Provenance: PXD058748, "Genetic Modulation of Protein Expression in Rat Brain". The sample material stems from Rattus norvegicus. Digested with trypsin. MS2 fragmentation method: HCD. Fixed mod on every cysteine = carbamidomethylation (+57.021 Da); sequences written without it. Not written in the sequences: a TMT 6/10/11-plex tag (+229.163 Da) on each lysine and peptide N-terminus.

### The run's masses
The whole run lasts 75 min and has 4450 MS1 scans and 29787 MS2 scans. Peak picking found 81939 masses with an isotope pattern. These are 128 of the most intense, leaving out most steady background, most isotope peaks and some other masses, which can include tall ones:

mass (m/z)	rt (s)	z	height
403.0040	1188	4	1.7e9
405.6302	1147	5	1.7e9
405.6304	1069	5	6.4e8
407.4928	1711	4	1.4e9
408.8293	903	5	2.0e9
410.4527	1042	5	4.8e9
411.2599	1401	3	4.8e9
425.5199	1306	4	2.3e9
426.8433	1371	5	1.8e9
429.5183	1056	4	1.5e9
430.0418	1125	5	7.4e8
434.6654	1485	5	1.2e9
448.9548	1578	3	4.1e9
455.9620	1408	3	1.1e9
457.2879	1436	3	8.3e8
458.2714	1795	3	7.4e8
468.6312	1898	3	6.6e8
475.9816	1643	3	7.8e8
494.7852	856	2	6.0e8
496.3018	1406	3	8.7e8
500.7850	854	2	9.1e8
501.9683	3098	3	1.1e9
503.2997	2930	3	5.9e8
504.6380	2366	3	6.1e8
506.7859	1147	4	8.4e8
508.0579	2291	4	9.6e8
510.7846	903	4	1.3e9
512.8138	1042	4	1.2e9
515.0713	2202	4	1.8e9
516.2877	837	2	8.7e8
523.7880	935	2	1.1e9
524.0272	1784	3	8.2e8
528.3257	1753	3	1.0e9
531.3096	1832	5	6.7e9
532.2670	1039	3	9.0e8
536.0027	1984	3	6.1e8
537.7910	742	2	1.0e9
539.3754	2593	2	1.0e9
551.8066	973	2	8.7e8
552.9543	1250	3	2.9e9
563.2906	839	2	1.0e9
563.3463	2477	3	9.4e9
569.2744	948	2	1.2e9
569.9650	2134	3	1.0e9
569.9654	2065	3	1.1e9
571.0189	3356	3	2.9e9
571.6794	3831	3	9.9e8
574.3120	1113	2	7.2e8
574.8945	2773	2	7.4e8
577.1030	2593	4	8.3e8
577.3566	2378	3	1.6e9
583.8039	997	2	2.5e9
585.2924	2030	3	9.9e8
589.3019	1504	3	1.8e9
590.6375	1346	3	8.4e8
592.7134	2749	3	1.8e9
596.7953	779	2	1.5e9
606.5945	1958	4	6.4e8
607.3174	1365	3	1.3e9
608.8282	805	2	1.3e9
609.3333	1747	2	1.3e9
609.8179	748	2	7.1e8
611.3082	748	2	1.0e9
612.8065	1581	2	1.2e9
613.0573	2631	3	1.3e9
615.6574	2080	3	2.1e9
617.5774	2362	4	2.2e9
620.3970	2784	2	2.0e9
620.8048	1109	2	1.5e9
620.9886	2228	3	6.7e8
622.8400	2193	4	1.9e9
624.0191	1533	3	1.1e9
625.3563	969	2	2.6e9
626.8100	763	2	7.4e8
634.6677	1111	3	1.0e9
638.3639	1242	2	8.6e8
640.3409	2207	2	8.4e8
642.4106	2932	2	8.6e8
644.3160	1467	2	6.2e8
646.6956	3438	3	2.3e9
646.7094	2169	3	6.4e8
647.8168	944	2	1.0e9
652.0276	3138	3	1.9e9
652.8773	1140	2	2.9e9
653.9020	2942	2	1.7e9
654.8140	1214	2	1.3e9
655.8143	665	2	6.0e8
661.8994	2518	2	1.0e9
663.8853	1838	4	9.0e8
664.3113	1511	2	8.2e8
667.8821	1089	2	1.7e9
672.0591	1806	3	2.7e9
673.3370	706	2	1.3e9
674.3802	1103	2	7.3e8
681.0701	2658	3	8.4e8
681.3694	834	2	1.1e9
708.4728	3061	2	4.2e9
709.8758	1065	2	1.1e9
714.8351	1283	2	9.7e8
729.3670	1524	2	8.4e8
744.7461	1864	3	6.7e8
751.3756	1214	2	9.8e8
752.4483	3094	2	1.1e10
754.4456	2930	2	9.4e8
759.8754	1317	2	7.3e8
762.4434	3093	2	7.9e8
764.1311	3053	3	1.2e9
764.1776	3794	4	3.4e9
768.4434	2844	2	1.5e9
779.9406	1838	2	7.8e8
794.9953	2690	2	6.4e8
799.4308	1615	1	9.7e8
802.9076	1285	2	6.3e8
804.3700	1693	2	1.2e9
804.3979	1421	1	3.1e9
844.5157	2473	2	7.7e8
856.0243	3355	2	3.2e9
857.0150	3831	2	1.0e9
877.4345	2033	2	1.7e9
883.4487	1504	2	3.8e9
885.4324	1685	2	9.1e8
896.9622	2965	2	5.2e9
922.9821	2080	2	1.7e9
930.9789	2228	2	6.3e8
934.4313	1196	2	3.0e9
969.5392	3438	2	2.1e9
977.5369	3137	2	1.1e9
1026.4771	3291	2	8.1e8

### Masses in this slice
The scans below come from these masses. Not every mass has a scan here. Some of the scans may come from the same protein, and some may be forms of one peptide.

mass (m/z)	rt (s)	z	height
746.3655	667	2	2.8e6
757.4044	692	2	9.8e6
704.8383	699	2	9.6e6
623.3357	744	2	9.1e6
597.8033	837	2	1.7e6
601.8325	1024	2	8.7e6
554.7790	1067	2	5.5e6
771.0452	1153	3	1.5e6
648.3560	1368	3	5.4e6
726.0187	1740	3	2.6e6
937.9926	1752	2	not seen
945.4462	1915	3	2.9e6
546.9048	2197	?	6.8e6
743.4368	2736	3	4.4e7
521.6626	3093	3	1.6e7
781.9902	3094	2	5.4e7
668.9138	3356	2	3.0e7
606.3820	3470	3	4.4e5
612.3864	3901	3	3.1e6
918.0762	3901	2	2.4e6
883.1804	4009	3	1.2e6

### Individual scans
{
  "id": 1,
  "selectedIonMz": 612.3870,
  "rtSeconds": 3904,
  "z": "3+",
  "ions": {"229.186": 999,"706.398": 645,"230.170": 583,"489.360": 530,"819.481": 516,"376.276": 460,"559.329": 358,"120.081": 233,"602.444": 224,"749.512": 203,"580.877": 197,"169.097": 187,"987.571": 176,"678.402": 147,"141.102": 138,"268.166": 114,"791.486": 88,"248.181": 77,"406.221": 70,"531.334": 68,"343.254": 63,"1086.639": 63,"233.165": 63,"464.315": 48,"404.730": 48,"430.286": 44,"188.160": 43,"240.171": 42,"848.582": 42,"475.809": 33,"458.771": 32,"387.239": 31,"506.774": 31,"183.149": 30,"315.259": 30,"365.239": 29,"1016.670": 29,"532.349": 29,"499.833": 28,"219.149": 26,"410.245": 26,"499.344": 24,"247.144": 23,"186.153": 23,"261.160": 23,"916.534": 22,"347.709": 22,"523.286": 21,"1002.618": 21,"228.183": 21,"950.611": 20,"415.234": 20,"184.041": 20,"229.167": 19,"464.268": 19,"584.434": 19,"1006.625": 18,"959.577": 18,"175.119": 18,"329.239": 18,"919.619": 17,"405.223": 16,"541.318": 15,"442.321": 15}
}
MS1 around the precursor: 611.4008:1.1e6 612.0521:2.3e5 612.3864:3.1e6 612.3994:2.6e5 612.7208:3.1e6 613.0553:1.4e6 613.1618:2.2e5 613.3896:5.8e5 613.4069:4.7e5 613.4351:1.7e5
Candidates: {"LSEFIPAVFLLK": 0.99}
Source protein: WASH complex subunit 5 (Washc5, A0A8I6AFP0)
Fragment ions: 376.28: y1 | 489.36: y2 | 602.44: y3 | 749.51: y4 | 848.58: y5 | 919.62: y6 | 1016.67: y7 | 343.25: b1 | 430.29: b2 | 559.33: b3 | 706.40: b4 | 819.48: b5 | 916.53: b6 | 987.57: b7 | 1086.64: b8 | 584.43: y3-H2O | 541.32: b3-H2O | 315.26: a1 | 531.33: a3 | 678.40: a4 | 791.49: a5 | 959.58: a7 | 141.10: internal PA-CO | 169.10: internal PA | 219.15: internal VF-CO | 233.17: internal FI-CO | 247.14: internal VF | 261.16: internal FI | 268.17: internal PAV | 415.23: internal PAVF | 120.08: immonium F | 230.17: cleaved tag

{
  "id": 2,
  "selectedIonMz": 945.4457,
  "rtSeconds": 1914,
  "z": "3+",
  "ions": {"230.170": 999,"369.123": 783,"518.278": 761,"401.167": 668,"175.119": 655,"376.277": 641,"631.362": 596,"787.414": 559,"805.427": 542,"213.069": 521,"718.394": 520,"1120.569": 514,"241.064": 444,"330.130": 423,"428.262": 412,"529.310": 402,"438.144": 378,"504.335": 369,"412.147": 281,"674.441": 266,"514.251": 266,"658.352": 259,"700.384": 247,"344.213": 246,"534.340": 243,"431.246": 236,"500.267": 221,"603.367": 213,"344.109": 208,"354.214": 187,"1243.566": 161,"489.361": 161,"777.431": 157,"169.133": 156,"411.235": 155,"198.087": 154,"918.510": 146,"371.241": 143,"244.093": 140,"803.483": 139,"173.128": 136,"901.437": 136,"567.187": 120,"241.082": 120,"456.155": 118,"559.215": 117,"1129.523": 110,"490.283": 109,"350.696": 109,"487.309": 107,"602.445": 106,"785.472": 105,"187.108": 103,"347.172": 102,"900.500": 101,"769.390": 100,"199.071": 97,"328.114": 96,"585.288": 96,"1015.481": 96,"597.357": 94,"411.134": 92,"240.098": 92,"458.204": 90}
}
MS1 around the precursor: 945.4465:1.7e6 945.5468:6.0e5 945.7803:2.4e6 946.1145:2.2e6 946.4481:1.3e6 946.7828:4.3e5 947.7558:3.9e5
Candidates: {"NSSLSSLSDVDQENNNNEETGPVR": 0.99}
Source protein: Adenomatous polyposis coli protein (Apc, P70478)
Fragment ions: 175.12: y1 | 371.24: y3 | 428.26: y4 | 529.31: y5 | 658.35: y6 | 901.44: y8 | 1015.48: y9 | 1129.52: y10 | 1243.57: y11 | 344.21: b1 | 431.25: b2 | 518.28: b3 | 631.36: b4 | 718.39: b5 | 805.43: b6 | 918.51: b7 | 1120.57: b9 | 354.21: y3-NH3 | 411.24: y4-NH3 | 769.39: y7-H2O | 500.27: b3-H2O | 700.38: b5-H2O | 787.41: b6-H2O | 900.50: b7-H2O | 490.28: a3 | 603.37: a4 | 777.43: a6 | 244.09: internal DQ | 330.13: internal DVD | 230.17: cleaved tag

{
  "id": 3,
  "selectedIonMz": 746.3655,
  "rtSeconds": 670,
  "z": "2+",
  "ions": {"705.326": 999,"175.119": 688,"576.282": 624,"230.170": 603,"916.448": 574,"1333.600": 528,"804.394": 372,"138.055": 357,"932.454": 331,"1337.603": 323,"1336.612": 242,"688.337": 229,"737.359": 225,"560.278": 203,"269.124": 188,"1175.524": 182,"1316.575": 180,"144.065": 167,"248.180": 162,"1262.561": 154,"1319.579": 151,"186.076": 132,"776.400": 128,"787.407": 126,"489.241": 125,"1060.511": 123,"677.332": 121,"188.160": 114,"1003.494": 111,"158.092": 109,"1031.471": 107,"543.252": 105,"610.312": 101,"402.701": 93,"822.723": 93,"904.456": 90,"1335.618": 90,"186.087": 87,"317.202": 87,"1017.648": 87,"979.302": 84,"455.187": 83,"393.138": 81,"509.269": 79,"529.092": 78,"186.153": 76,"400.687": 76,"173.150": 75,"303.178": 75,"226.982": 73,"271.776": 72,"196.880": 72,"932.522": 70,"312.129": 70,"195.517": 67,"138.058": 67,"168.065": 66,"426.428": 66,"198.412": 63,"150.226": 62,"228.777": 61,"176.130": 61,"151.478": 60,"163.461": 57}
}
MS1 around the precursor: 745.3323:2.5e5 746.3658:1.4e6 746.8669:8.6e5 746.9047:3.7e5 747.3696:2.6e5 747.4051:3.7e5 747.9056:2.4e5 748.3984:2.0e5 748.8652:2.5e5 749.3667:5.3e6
Candidates: {"SGSDEVQAGQER": 0.99}
Source protein: Complement C3 (C3, P01026)
Fragment ions: 175.12: y1 | 489.24: y4 | 560.28: y5 | 688.34: y6 | 787.41: y7 | 916.45: y8 | 1031.47: y9 | 1175.52: y11 | 317.20: b1 | 576.28: b4 | 705.33: b5 | 804.39: b6 | 932.45: b7 | 1003.49: b8 | 1060.51: b9 | 158.09: y1-NH3 | 543.25: y5-NH3 | 677.33: a5 | 776.40: a6 | 904.46: a7 | 737.36: prec-H2O 2+ | 186.09: internal GQ | 230.17: cleaved tag

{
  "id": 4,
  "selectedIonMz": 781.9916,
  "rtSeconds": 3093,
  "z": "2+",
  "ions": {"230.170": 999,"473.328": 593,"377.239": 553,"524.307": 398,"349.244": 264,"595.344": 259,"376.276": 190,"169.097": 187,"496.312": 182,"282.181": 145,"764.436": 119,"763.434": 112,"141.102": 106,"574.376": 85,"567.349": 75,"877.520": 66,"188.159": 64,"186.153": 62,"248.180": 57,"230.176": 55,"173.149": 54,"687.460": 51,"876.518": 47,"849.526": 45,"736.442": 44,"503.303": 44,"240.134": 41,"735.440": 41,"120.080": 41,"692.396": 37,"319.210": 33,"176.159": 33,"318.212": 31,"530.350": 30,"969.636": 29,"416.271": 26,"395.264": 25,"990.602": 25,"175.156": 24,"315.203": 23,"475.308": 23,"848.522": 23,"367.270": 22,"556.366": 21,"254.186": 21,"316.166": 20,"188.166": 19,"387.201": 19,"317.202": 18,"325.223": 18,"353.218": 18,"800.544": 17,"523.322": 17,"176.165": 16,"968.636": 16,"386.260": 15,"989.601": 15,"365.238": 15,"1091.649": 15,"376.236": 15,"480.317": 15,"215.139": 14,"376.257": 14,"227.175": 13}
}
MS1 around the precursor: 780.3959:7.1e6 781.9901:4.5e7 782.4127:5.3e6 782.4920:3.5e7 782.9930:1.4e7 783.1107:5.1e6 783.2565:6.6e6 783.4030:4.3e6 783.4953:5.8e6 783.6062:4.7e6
Candidates: {"FFAPAILTPK": 0.99}
Source protein: RAS protein activator like 1 (Rasal1, D3ZHY9)
Fragment ions: 376.28: y1 | 473.33: y2 | 574.38: y3 | 687.46: y4 | 800.54: y5 | 968.64: y7 | 377.24: b1 | 524.31: b2 | 595.34: b3 | 692.40: b4 | 763.43: b5 | 876.52: b6 | 989.60: b7 | 556.37: y3-H2O | 349.24: a1 | 496.31: a2 | 567.35: a3 | 735.44: a5 | 848.52: a6 | 141.10: internal AP-CO | 169.10: internal AP | 215.14: internal LT | 227.18: internal IL | 240.13: internal APA | 282.18: internal PAI | 316.17: internal FAP | 353.22: internal APAI | 387.20: internal FAPA | 395.26: internal PAIL | 120.08: immonium F | 230.17: cleaved tag

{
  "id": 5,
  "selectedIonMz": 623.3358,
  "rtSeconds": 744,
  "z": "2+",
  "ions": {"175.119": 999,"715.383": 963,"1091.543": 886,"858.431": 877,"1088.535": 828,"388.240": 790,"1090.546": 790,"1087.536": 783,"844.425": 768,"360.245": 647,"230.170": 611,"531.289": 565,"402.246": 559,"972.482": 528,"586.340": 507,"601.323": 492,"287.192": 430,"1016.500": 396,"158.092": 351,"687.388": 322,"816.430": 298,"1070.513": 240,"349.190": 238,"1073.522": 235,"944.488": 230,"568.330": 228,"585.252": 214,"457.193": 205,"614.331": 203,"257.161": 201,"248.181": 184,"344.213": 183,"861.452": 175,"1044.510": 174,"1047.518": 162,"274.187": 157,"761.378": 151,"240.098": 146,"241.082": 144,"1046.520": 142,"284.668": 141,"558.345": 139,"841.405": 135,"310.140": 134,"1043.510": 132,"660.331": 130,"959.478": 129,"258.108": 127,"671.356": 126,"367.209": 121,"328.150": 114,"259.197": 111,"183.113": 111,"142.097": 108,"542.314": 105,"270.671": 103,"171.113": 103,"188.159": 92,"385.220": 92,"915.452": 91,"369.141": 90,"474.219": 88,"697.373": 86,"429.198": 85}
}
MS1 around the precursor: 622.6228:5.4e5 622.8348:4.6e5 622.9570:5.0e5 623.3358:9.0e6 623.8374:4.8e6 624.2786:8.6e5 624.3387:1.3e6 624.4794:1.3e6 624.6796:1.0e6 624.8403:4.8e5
Candidates: {"GTPTEEQVR": 0.99}
Source protein: RAS protein activator like 1 (Rasal1, D3ZHY9)
Fragment ions: 175.12: y1 | 274.19: y2 | 402.25: y3 | 531.29: y4 | 660.33: y5 | 761.38: y6 | 858.43: y7 | 959.48: y8 | 287.19: b1 | 388.24: b2 | 586.34: b4 | 715.38: b5 | 844.43: b6 | 972.48: b7 | 158.09: y1-NH3 | 257.16: y2-NH3 | 385.22: y3-NH3 | 841.41: y7-NH3 | 568.33: b4-H2O | 697.37: b5-H2O | 259.20: a1 | 360.25: a2 | 558.35: a4 | 687.39: a5 | 816.43: a6 | 944.49: a7 | 614.33: prec-H2O 2+ | 240.10: internal EQ-H2O | 258.11: internal EQ | 310.14: internal PTE-H2O | 328.15: internal PTE | 429.20: internal TPTE | 457.19: internal PTEE | 585.25: internal PTEEQ | 230.17: cleaved tag

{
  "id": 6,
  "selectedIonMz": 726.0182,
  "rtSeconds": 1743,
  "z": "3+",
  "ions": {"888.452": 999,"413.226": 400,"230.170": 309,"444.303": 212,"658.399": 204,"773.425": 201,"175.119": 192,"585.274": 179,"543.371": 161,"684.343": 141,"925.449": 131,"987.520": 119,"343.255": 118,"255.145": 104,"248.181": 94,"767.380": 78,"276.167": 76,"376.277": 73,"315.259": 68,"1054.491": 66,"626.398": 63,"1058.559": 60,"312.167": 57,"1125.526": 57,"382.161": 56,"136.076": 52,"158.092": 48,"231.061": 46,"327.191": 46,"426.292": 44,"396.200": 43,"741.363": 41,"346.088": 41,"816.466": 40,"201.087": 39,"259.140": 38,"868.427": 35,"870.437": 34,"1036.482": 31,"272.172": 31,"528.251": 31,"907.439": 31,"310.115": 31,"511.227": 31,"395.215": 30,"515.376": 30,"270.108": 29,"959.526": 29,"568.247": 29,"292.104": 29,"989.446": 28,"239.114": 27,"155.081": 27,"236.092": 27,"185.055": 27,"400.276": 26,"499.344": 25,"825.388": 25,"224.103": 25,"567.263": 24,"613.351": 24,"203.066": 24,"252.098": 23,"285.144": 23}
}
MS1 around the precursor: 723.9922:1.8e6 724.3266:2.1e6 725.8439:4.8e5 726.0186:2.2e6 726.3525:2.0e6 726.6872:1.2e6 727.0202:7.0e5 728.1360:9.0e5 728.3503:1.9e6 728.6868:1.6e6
Candidates: {"LTVDDDVAEGTM(ox)VGDHTR": 0.99}
Source protein: Neurexin-3 (Nrxn3, Q07310)
Fragment ions: 175.12: y1 | 276.17: y2 | 413.23: y3 | 528.25: y4 | 585.27: y5 | 684.34: y6 | 989.45: y9 | 343.26: b1 | 444.30: b2 | 543.37: b3 | 658.40: b4 | 773.43: b5 | 888.45: b6 | 987.52: b7 | 1058.56: b8 | 158.09: y1-NH3 | 259.14: y2-NH3 | 395.22: y3-H2O | 396.20: y3-NH3 | 511.23: y4-NH3 | 567.26: y5-H2O | 568.25: y5-NH3 | 767.38: y7-CH4SO | 868.43: y8-CH4SO | 925.45: y9-CH4SO | 1054.49: y10-CH4SO | 1125.53: y11-CH4SO | 426.29: b2-H2O | 870.44: b6-H2O | 315.26: a1 | 515.38: a3 | 959.53: a7 | 201.09: internal AE | 203.07: internal DD-CO | 231.06: internal DD | 239.11: internal HT | 310.12: internal GDH | 346.09: internal DDD | 230.17: cleaved tag

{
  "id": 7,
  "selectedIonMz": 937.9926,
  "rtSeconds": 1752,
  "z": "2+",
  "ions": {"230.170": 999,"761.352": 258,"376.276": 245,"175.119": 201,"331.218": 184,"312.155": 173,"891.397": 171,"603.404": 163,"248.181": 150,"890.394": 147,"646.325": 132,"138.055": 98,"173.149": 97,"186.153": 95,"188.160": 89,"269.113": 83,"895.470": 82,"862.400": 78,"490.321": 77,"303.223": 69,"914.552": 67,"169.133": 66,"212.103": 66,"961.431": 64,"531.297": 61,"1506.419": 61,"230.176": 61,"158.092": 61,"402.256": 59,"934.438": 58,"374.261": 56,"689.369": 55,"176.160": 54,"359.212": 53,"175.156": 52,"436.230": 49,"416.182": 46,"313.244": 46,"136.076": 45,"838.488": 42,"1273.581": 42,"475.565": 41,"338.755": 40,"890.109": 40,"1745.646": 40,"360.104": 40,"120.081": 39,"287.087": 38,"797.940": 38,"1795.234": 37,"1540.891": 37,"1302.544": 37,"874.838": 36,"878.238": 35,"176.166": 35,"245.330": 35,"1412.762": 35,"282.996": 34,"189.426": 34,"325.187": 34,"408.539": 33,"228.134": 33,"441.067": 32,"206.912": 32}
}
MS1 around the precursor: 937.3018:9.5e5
Candidates: {"TAEDDEAPVDLNK": 0.99}
Source protein: Phosphatidylinositol 4-phosphate 3-kinase C2 domain-containing subunit alpha (Pik3c2a, D3ZTF6)
Fragment ions: 376.28: y1 | 490.32: y2 | 603.40: y3 | 914.55: y6 | 331.22: b1 | 402.26: b2 | 531.30: b3 | 646.33: b4 | 761.35: b5 | 890.39: b6 | 961.43: b7 | 303.22: a1 | 374.26: a2 | 862.40: a6 | 312.16: internal PVD | 360.10: internal EDD | 230.17: cleaved tag

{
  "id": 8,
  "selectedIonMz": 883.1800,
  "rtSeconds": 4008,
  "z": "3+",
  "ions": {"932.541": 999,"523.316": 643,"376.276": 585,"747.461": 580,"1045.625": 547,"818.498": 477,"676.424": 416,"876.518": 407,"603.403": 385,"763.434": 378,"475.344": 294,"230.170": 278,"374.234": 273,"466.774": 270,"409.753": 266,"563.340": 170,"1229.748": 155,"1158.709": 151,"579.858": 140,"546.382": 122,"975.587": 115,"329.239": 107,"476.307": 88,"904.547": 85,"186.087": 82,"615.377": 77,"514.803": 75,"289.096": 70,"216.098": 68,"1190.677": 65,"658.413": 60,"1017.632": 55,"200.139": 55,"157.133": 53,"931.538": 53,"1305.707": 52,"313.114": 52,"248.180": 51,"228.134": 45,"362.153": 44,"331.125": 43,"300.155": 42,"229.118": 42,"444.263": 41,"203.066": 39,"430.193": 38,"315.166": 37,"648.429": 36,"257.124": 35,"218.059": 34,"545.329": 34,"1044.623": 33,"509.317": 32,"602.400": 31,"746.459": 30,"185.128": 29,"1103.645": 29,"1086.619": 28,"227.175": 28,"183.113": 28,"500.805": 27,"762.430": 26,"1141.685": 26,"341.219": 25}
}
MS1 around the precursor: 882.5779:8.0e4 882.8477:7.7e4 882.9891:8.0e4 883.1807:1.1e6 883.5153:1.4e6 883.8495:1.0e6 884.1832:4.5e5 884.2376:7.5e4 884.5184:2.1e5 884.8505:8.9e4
Candidates: {"VFSLAANLIAIDSQVLCGAVK": 0.99}
Source protein: a variant or close relative of Complement C3 (C3, P01026)
Fragment ions: 376.28: y1 | 475.34: y2 | 546.38: y3 | 603.40: y4 | 763.43: y5 | 876.52: y6 | 975.59: y7 | 1103.65: y8 | 1190.68: y9 | 1305.71: y10 | 1086.62: y19 2+ | 329.24: b1 | 476.31: b2 | 563.34: b3 | 676.42: b4 | 747.46: b5 | 818.50: b6 | 932.54: b7 | 1045.63: b8 | 1158.71: b9 | 1229.75: b10 | 545.33: b3-H2O | 658.41: b4-H2O | 1141.69: b9-NH3 | 648.43: a4 | 904.55: a7 | 1017.63: a8 | 157.13: internal LA-CO | 185.13: internal LA | 186.09: internal AN | 200.14: internal NL-CO | 203.07: internal DS | 216.10: internal SQ | 218.06: internal CG | 227.18: internal LI | 228.13: internal NL | 229.12: internal ID | 257.12: internal AAN | 289.10: internal CGA | 300.16: internal AID | 313.11: internal DSQ-H2O | 315.17: internal SQV | 331.13: internal DSQ | 341.22: internal NLI | 430.19: internal DSQV | 230.17: cleaved tag

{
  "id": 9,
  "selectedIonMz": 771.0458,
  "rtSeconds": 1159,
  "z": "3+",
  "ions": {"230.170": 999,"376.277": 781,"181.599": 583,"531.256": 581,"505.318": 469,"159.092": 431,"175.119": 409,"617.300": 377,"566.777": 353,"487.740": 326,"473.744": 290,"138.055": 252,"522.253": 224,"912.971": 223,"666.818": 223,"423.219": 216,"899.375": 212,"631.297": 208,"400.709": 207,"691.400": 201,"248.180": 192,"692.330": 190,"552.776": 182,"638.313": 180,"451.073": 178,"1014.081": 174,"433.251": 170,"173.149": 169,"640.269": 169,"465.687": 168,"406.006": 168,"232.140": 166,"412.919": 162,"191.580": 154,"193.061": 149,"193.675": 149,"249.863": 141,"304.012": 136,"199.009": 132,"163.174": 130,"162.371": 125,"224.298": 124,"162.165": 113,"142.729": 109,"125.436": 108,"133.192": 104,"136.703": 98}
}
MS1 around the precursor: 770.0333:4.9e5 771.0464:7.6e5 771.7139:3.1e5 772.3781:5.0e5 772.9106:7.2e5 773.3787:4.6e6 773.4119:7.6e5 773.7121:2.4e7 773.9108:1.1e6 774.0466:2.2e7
Candidates: {"REESNESAEASSNWEK": 0.98}
Source protein: SWI/SNF-related matrix-associated actin-dependent regulator of chromatin subfamily A containing DEAD/H box 1 (Smarcad1, D3Z9Z9)
Fragment ions: 376.28: y1 | 505.32: y2 | 691.40: y3 | 423.22: b5 2+ | 487.74: b6 2+ | 531.26: b7 2+ | 566.78: b8 2+ | 631.30: b9 2+ | 666.82: b10 2+ | 617.30: y9-NH3 2+ | 522.25: b7-H2O 2+ | 159.09: immonium W | 230.17: cleaved tag

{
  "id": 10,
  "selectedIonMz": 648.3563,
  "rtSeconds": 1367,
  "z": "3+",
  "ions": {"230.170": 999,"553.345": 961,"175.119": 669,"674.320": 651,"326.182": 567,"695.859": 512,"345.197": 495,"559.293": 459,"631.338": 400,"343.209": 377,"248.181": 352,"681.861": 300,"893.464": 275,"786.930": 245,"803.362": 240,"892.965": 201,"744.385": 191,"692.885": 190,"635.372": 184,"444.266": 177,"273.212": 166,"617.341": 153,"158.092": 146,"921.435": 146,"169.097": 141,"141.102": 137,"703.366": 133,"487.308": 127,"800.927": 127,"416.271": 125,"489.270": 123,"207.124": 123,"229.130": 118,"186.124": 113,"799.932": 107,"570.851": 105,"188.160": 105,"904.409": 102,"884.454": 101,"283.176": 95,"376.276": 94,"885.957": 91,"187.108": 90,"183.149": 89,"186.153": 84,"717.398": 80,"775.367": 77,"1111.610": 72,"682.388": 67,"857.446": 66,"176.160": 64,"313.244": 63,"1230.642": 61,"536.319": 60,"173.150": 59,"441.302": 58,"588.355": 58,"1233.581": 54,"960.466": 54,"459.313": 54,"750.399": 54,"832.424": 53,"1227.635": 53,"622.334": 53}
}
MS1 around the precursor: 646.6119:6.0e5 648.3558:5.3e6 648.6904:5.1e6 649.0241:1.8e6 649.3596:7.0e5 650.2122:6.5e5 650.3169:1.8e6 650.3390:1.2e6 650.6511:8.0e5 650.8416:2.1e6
Candidates: {"DVDDETKEPLPAR": 0.99}
Source protein: Sushi domain containing 5 (Predicted) (Susd5, A6I3N1)
Fragment ions: 175.12: y1 | 343.21: y3 | 553.35: y5 | 682.39: y6 | 570.85: y8 2+ | 635.37: y9 2+ | 692.89: y10 2+ | 750.40: y11 2+ | 799.93: y12 2+ | 345.20: b1 | 444.27: b2 | 559.29: b3 | 674.32: b4 | 803.36: b5 | 904.41: b6 | 631.34: b7 2+ | 695.86: b8 2+ | 744.39: b9 2+ | 800.93: b10 2+ | 158.09: y1-NH3 | 229.13: y2-NH3 | 326.18: y3-NH3 | 536.32: y5-NH3 | 622.33: b7-H2O 2+ | 416.27: a2 | 775.37: a5 | 141.10: internal PA-CO | 169.10: internal PA | 441.30: internal TK-H2O | 459.31: internal TK | 487.31: internal KE | 588.36: internal ETK | 717.40: internal ETKE | 230.17: cleaved tag

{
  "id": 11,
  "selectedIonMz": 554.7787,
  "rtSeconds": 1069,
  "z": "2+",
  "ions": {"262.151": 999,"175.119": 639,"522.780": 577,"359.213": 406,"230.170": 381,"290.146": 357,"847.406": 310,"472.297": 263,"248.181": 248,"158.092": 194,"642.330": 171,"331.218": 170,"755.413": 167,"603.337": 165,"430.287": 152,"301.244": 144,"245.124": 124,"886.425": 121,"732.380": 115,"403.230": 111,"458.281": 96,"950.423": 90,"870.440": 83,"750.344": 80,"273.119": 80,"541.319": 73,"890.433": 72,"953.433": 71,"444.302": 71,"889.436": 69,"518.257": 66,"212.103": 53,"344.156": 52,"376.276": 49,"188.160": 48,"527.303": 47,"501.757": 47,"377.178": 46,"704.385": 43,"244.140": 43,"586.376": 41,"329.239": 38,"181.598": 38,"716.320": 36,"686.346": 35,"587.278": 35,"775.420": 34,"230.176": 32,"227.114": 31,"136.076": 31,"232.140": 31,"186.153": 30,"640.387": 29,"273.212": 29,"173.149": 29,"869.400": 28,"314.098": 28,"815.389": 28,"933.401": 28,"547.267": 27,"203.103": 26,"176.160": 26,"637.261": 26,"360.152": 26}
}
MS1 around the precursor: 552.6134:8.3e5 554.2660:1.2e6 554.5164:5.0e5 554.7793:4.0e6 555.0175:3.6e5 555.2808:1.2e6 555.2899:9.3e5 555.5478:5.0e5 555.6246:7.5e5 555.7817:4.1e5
Candidates: {"ELMEDSR": 0.99}
Source protein: Sushi domain containing 5 (Predicted) (Susd5, A6I3N1)
Fragment ions: 175.12: y1 | 262.15: y2 | 377.18: y3 | 637.26: y5 | 750.34: y6 | 359.21: b1 | 472.30: b2 | 603.34: b3 | 732.38: b4 | 847.41: b5 | 158.09: y1-NH3 | 244.14: y2-H2O | 245.12: y2-NH3 | 360.15: y3-NH3 | 331.22: a1 | 444.30: a2 | 704.39: a4 | 230.17: cleaved tag

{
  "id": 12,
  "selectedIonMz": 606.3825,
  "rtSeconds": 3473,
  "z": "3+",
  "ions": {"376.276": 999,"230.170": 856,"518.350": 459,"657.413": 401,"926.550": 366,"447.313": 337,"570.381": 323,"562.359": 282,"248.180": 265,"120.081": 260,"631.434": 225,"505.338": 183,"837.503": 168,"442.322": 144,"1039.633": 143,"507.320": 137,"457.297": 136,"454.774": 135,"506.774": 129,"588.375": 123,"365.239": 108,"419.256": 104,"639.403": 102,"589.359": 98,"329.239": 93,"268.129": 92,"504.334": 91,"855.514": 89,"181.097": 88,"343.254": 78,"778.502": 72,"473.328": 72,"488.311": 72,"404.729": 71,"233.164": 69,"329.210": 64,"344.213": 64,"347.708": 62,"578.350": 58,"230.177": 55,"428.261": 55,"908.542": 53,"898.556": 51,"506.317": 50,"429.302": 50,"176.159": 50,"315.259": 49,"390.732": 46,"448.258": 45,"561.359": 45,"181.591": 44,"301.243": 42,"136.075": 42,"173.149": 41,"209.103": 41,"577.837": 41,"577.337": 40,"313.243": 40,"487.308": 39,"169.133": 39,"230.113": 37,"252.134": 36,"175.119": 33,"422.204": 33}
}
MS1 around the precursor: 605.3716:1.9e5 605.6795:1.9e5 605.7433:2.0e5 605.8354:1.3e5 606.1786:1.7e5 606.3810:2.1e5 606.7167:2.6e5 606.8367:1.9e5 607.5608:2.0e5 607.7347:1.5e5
Candidates: {"NIISPTALFLAAK": 0.99}
Source protein: Cyclin T2 (Ccnt2, D3ZGL6)
Fragment ions: 376.28: y1 | 447.31: y2 | 518.35: y3 | 631.43: y4 | 778.50: y5 | 344.21: b1 | 457.30: b2 | 570.38: b3 | 657.41: b4 | 855.51: b6 | 926.55: b7 | 1039.63: b8 | 639.40: b4-H2O | 837.50: b6-H2O | 908.54: b7-H2O | 429.30: a2 | 898.56: a7 | 120.08: immonium F | 230.17: cleaved tag

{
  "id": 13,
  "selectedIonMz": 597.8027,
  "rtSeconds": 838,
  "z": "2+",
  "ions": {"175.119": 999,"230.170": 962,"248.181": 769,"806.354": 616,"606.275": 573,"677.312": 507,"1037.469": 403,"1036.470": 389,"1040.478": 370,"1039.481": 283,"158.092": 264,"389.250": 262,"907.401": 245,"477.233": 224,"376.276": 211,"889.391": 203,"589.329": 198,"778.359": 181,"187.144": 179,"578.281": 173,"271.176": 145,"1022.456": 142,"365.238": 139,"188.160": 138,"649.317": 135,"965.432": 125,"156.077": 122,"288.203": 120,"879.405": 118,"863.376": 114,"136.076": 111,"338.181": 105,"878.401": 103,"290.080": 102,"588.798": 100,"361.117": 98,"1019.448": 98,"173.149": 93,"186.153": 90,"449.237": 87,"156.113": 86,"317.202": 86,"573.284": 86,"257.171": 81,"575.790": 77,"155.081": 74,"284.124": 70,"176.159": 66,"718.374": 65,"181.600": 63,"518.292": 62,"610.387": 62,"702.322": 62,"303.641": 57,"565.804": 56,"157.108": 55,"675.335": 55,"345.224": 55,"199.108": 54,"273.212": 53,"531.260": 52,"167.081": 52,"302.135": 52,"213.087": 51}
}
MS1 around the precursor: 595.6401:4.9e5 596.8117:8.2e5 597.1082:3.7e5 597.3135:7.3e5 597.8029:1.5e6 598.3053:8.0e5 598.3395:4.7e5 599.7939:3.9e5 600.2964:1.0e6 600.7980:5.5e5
Candidates: {"SCEAETLR": 0.99}
Source protein: RCR-type E3 ubiquitin transferase (Mycbp2, A0A8I6A2N3)
Fragment ions: 175.12: y1 | 288.20: y2 | 389.25: y3 | 518.29: y4 | 589.33: y5 | 718.37: y6 | 878.40: y7 | 317.20: b1 | 477.23: b2 | 606.28: b3 | 677.31: b4 | 806.35: b5 | 907.40: b6 | 157.11: y1-H2O | 158.09: y1-NH3 | 271.18: y2-NH3 | 889.39: b6-H2O | 449.24: a2 | 578.28: a3 | 649.32: a4 | 778.36: a5 | 879.41: a6 | 588.80: prec-H2O 2+ | 284.12: internal AET-H2O | 290.08: internal CE | 302.14: internal AET | 361.12: internal CEA | 230.17: cleaved tag

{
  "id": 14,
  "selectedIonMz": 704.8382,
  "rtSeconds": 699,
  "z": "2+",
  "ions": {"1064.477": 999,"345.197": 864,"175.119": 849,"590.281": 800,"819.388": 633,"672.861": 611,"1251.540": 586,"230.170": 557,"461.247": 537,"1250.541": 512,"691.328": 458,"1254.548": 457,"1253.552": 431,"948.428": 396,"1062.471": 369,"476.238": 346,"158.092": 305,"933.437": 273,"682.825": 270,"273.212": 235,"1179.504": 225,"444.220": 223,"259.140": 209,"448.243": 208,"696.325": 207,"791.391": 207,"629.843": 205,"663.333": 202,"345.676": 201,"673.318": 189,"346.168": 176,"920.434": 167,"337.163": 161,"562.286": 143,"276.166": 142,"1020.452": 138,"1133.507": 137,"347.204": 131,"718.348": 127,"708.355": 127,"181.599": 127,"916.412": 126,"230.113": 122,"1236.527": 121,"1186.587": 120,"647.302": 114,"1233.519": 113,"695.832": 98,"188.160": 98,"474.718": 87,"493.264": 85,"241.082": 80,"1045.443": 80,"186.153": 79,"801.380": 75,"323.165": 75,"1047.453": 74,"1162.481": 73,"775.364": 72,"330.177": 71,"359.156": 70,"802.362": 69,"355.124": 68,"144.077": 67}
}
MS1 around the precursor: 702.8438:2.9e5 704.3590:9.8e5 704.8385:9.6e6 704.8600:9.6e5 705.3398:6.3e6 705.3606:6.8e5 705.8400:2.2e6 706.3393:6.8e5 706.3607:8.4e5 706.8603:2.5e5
Candidates: {"DMNTQENATR": 0.99}
Source protein: ATP-binding cassette sub-family B member 6 (Abcb6, O70595)
Fragment ions: 175.12: y1 | 276.17: y2 | 347.20: y3 | 461.25: y4 | 718.35: y6 | 933.44: y8 | 1064.48: y9 | 345.20: b1 | 476.24: b2 | 590.28: b3 | 691.33: b4 | 819.39: b5 | 948.43: b6 | 1062.47: b7 | 1133.51: b8 | 158.09: y1-NH3 | 259.14: y2-NH3 | 330.18: y3-NH3 | 444.22: y4-NH3 | 916.41: y8-NH3 | 1047.45: y9-NH3 | 673.32: b4-H2O | 801.38: b5-H2O | 802.36: b5-NH3 | 1045.44: b7-NH3 | 448.24: a2 | 562.29: a3 | 663.33: a4 | 791.39: a5 | 920.43: a6 | 695.83: prec-H2O 2+ | 696.33: prec-NH3 2+ | 230.11: internal TQ | 359.16: internal TQE | 230.17: cleaved tag

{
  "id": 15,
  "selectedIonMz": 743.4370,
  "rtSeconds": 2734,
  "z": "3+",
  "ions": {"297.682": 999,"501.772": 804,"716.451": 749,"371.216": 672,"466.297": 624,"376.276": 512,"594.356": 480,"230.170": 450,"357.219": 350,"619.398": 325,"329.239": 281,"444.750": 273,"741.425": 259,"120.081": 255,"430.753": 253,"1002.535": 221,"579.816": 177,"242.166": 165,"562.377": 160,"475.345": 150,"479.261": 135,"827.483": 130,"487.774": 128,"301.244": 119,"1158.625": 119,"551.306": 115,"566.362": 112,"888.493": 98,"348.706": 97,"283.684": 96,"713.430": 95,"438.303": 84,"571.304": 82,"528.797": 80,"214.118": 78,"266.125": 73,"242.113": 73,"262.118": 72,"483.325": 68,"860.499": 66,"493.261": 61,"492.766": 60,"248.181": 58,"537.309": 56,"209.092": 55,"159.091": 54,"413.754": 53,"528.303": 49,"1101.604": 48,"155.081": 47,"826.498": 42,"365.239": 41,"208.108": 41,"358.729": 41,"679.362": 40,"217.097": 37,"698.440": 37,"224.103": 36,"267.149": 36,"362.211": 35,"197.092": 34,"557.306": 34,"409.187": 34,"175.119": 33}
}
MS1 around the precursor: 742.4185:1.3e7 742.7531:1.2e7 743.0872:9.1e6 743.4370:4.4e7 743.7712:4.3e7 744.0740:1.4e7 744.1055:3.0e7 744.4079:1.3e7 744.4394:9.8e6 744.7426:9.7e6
Candidates: {"VHQFFNVGLIQPGSVK": 0.99}
Source protein: Complement C3 (C3, P01026)
Fragment ions: 376.28: y1 | 475.35: y2 | 562.38: y3 | 619.40: y4 | 716.45: y5 | 358.73: y5 2+ | 329.24: b1 | 466.30: b2 | 594.36: b3 | 297.68: b3 2+ | 741.43: b4 | 371.22: b4 2+ | 888.49: b5 | 444.75: b5 2+ | 1002.54: b6 | 501.77: b6 2+ | 1101.60: b7 | 551.31: b7 2+ | 1158.63: b8 | 579.82: b8 2+ | 698.44: y5-H2O | 826.50: y6-H2O | 827.48: y6-NH3 | 413.75: y6-H2O 2+ | 362.21: b4-H2O 2+ | 492.77: b6-H2O 2+ | 493.26: b6-NH3 2+ | 571.30: b8-NH3 2+ | 301.24: a1 | 438.30: a2 | 566.36: a3 | 713.43: a4 | 860.50: a5 | 155.08: internal PG | 214.12: internal NV | 224.10: internal PGS-H2O | 242.11: internal PGS | 262.12: internal FN | 266.13: internal HQ | 409.19: internal FFN | 120.08: immonium F | 230.17: cleaved tag

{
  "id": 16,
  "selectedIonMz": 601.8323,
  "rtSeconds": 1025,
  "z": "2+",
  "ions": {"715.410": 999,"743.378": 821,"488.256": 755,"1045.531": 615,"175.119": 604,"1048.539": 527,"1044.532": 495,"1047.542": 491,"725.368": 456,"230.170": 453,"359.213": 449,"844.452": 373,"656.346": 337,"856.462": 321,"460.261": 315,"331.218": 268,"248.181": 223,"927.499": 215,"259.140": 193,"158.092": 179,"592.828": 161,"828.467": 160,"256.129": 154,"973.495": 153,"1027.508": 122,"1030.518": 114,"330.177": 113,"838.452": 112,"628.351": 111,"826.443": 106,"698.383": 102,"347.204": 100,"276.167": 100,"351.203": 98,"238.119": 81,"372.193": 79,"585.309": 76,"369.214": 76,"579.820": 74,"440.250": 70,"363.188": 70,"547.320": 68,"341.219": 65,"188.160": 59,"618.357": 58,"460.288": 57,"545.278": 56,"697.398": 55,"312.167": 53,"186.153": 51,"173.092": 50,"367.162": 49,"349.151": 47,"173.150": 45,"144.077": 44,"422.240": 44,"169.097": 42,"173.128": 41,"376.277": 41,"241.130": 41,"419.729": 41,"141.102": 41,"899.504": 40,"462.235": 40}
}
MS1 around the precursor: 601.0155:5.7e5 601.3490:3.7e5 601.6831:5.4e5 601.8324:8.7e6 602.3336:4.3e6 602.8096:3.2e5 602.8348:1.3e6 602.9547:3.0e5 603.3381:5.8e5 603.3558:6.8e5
Candidates: {"EEPASLATR": 0.99}
Source protein: RAS protein activator like 1 (Rasal1, D3ZHY9)
Fragment ions: 175.12: y1 | 276.17: y2 | 347.20: y3 | 460.29: y4 | 547.32: y5 | 618.36: y6 | 715.41: y7 | 844.45: y8 | 359.21: b1 | 488.26: b2 | 585.31: b3 | 656.35: b4 | 743.38: b5 | 856.46: b6 | 927.50: b7 | 158.09: y1-NH3 | 259.14: y2-NH3 | 330.18: y3-NH3 | 697.40: y7-H2O | 698.38: y7-NH3 | 826.44: y8-H2O | 725.37: b5-H2O | 838.45: b6-H2O | 331.22: a1 | 460.26: a2 | 628.35: a4 | 828.47: a6 | 899.50: a7 | 592.83: prec-H2O 2+ | 141.10: internal PA-CO | 169.10: internal PA | 173.09: internal AT | 238.12: internal PAS-H2O | 256.13: internal PAS | 369.21: internal PASL | 440.25: internal PASLA | 230.17: cleaved tag

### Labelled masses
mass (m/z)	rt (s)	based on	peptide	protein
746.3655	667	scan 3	SGSDEVQAGQER	C3
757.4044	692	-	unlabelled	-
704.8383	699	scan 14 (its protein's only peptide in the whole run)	DMNTQENATR	Abcb6 (rests on one peptide)
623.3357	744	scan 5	GTPTEEQVR	Rasal1
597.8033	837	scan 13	SCEAETLR	Mycbp2
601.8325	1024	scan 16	EEPASLATR	Rasal1
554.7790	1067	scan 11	ELMEDSR	Susd5
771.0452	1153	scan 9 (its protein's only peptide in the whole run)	REESNESAEASSNWEK	Smarcad1 (rests on one peptide)
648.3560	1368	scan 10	DVDDETKEPLPAR	Susd5
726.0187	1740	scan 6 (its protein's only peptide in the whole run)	LTVDDDVAEGTM(ox)VGDHTR	Nrxn3 (rests on one peptide)
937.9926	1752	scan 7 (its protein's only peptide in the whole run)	TAEDDEAPVDLNK	Pik3c2a (rests on one peptide)
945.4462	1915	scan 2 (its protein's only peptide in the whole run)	NSSLSSLSDVDQENNNNEETGPVR	Apc (rests on one peptide)
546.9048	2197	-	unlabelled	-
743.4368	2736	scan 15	VHQFFNVGLIQPGSVK	C3
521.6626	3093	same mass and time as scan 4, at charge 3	FFAPAILTPK	Rasal1
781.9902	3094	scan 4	FFAPAILTPK	Rasal1
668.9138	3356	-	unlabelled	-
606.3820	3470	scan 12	NIISPTALFLAAK	Ccnt2
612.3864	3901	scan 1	LSEFIPAVFLLK	Washc5
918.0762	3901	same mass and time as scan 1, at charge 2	LSEFIPAVFLLK	Washc5
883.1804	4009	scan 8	VFSLAANLIAIDSQVLCGAVK	a variant or close relative of C3

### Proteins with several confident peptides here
- Scans 3, 8 and 15: 3 peptides of Complement C3 (C3, P01026) or of its close relatives.
- Scans 4, 5 and 16: 3 peptides of RAS protein activator like 1 (Rasal1, D3ZHY9). These scans cover residues 399-407, 472-481 and 577-585 of its 801 residues.
- Scans 10 and 11: 2 peptides of Sushi domain containing 5 (Predicted) (Susd5, A6I3N1). These scans cover residues 218-224 and 305-317 of its 621 residues.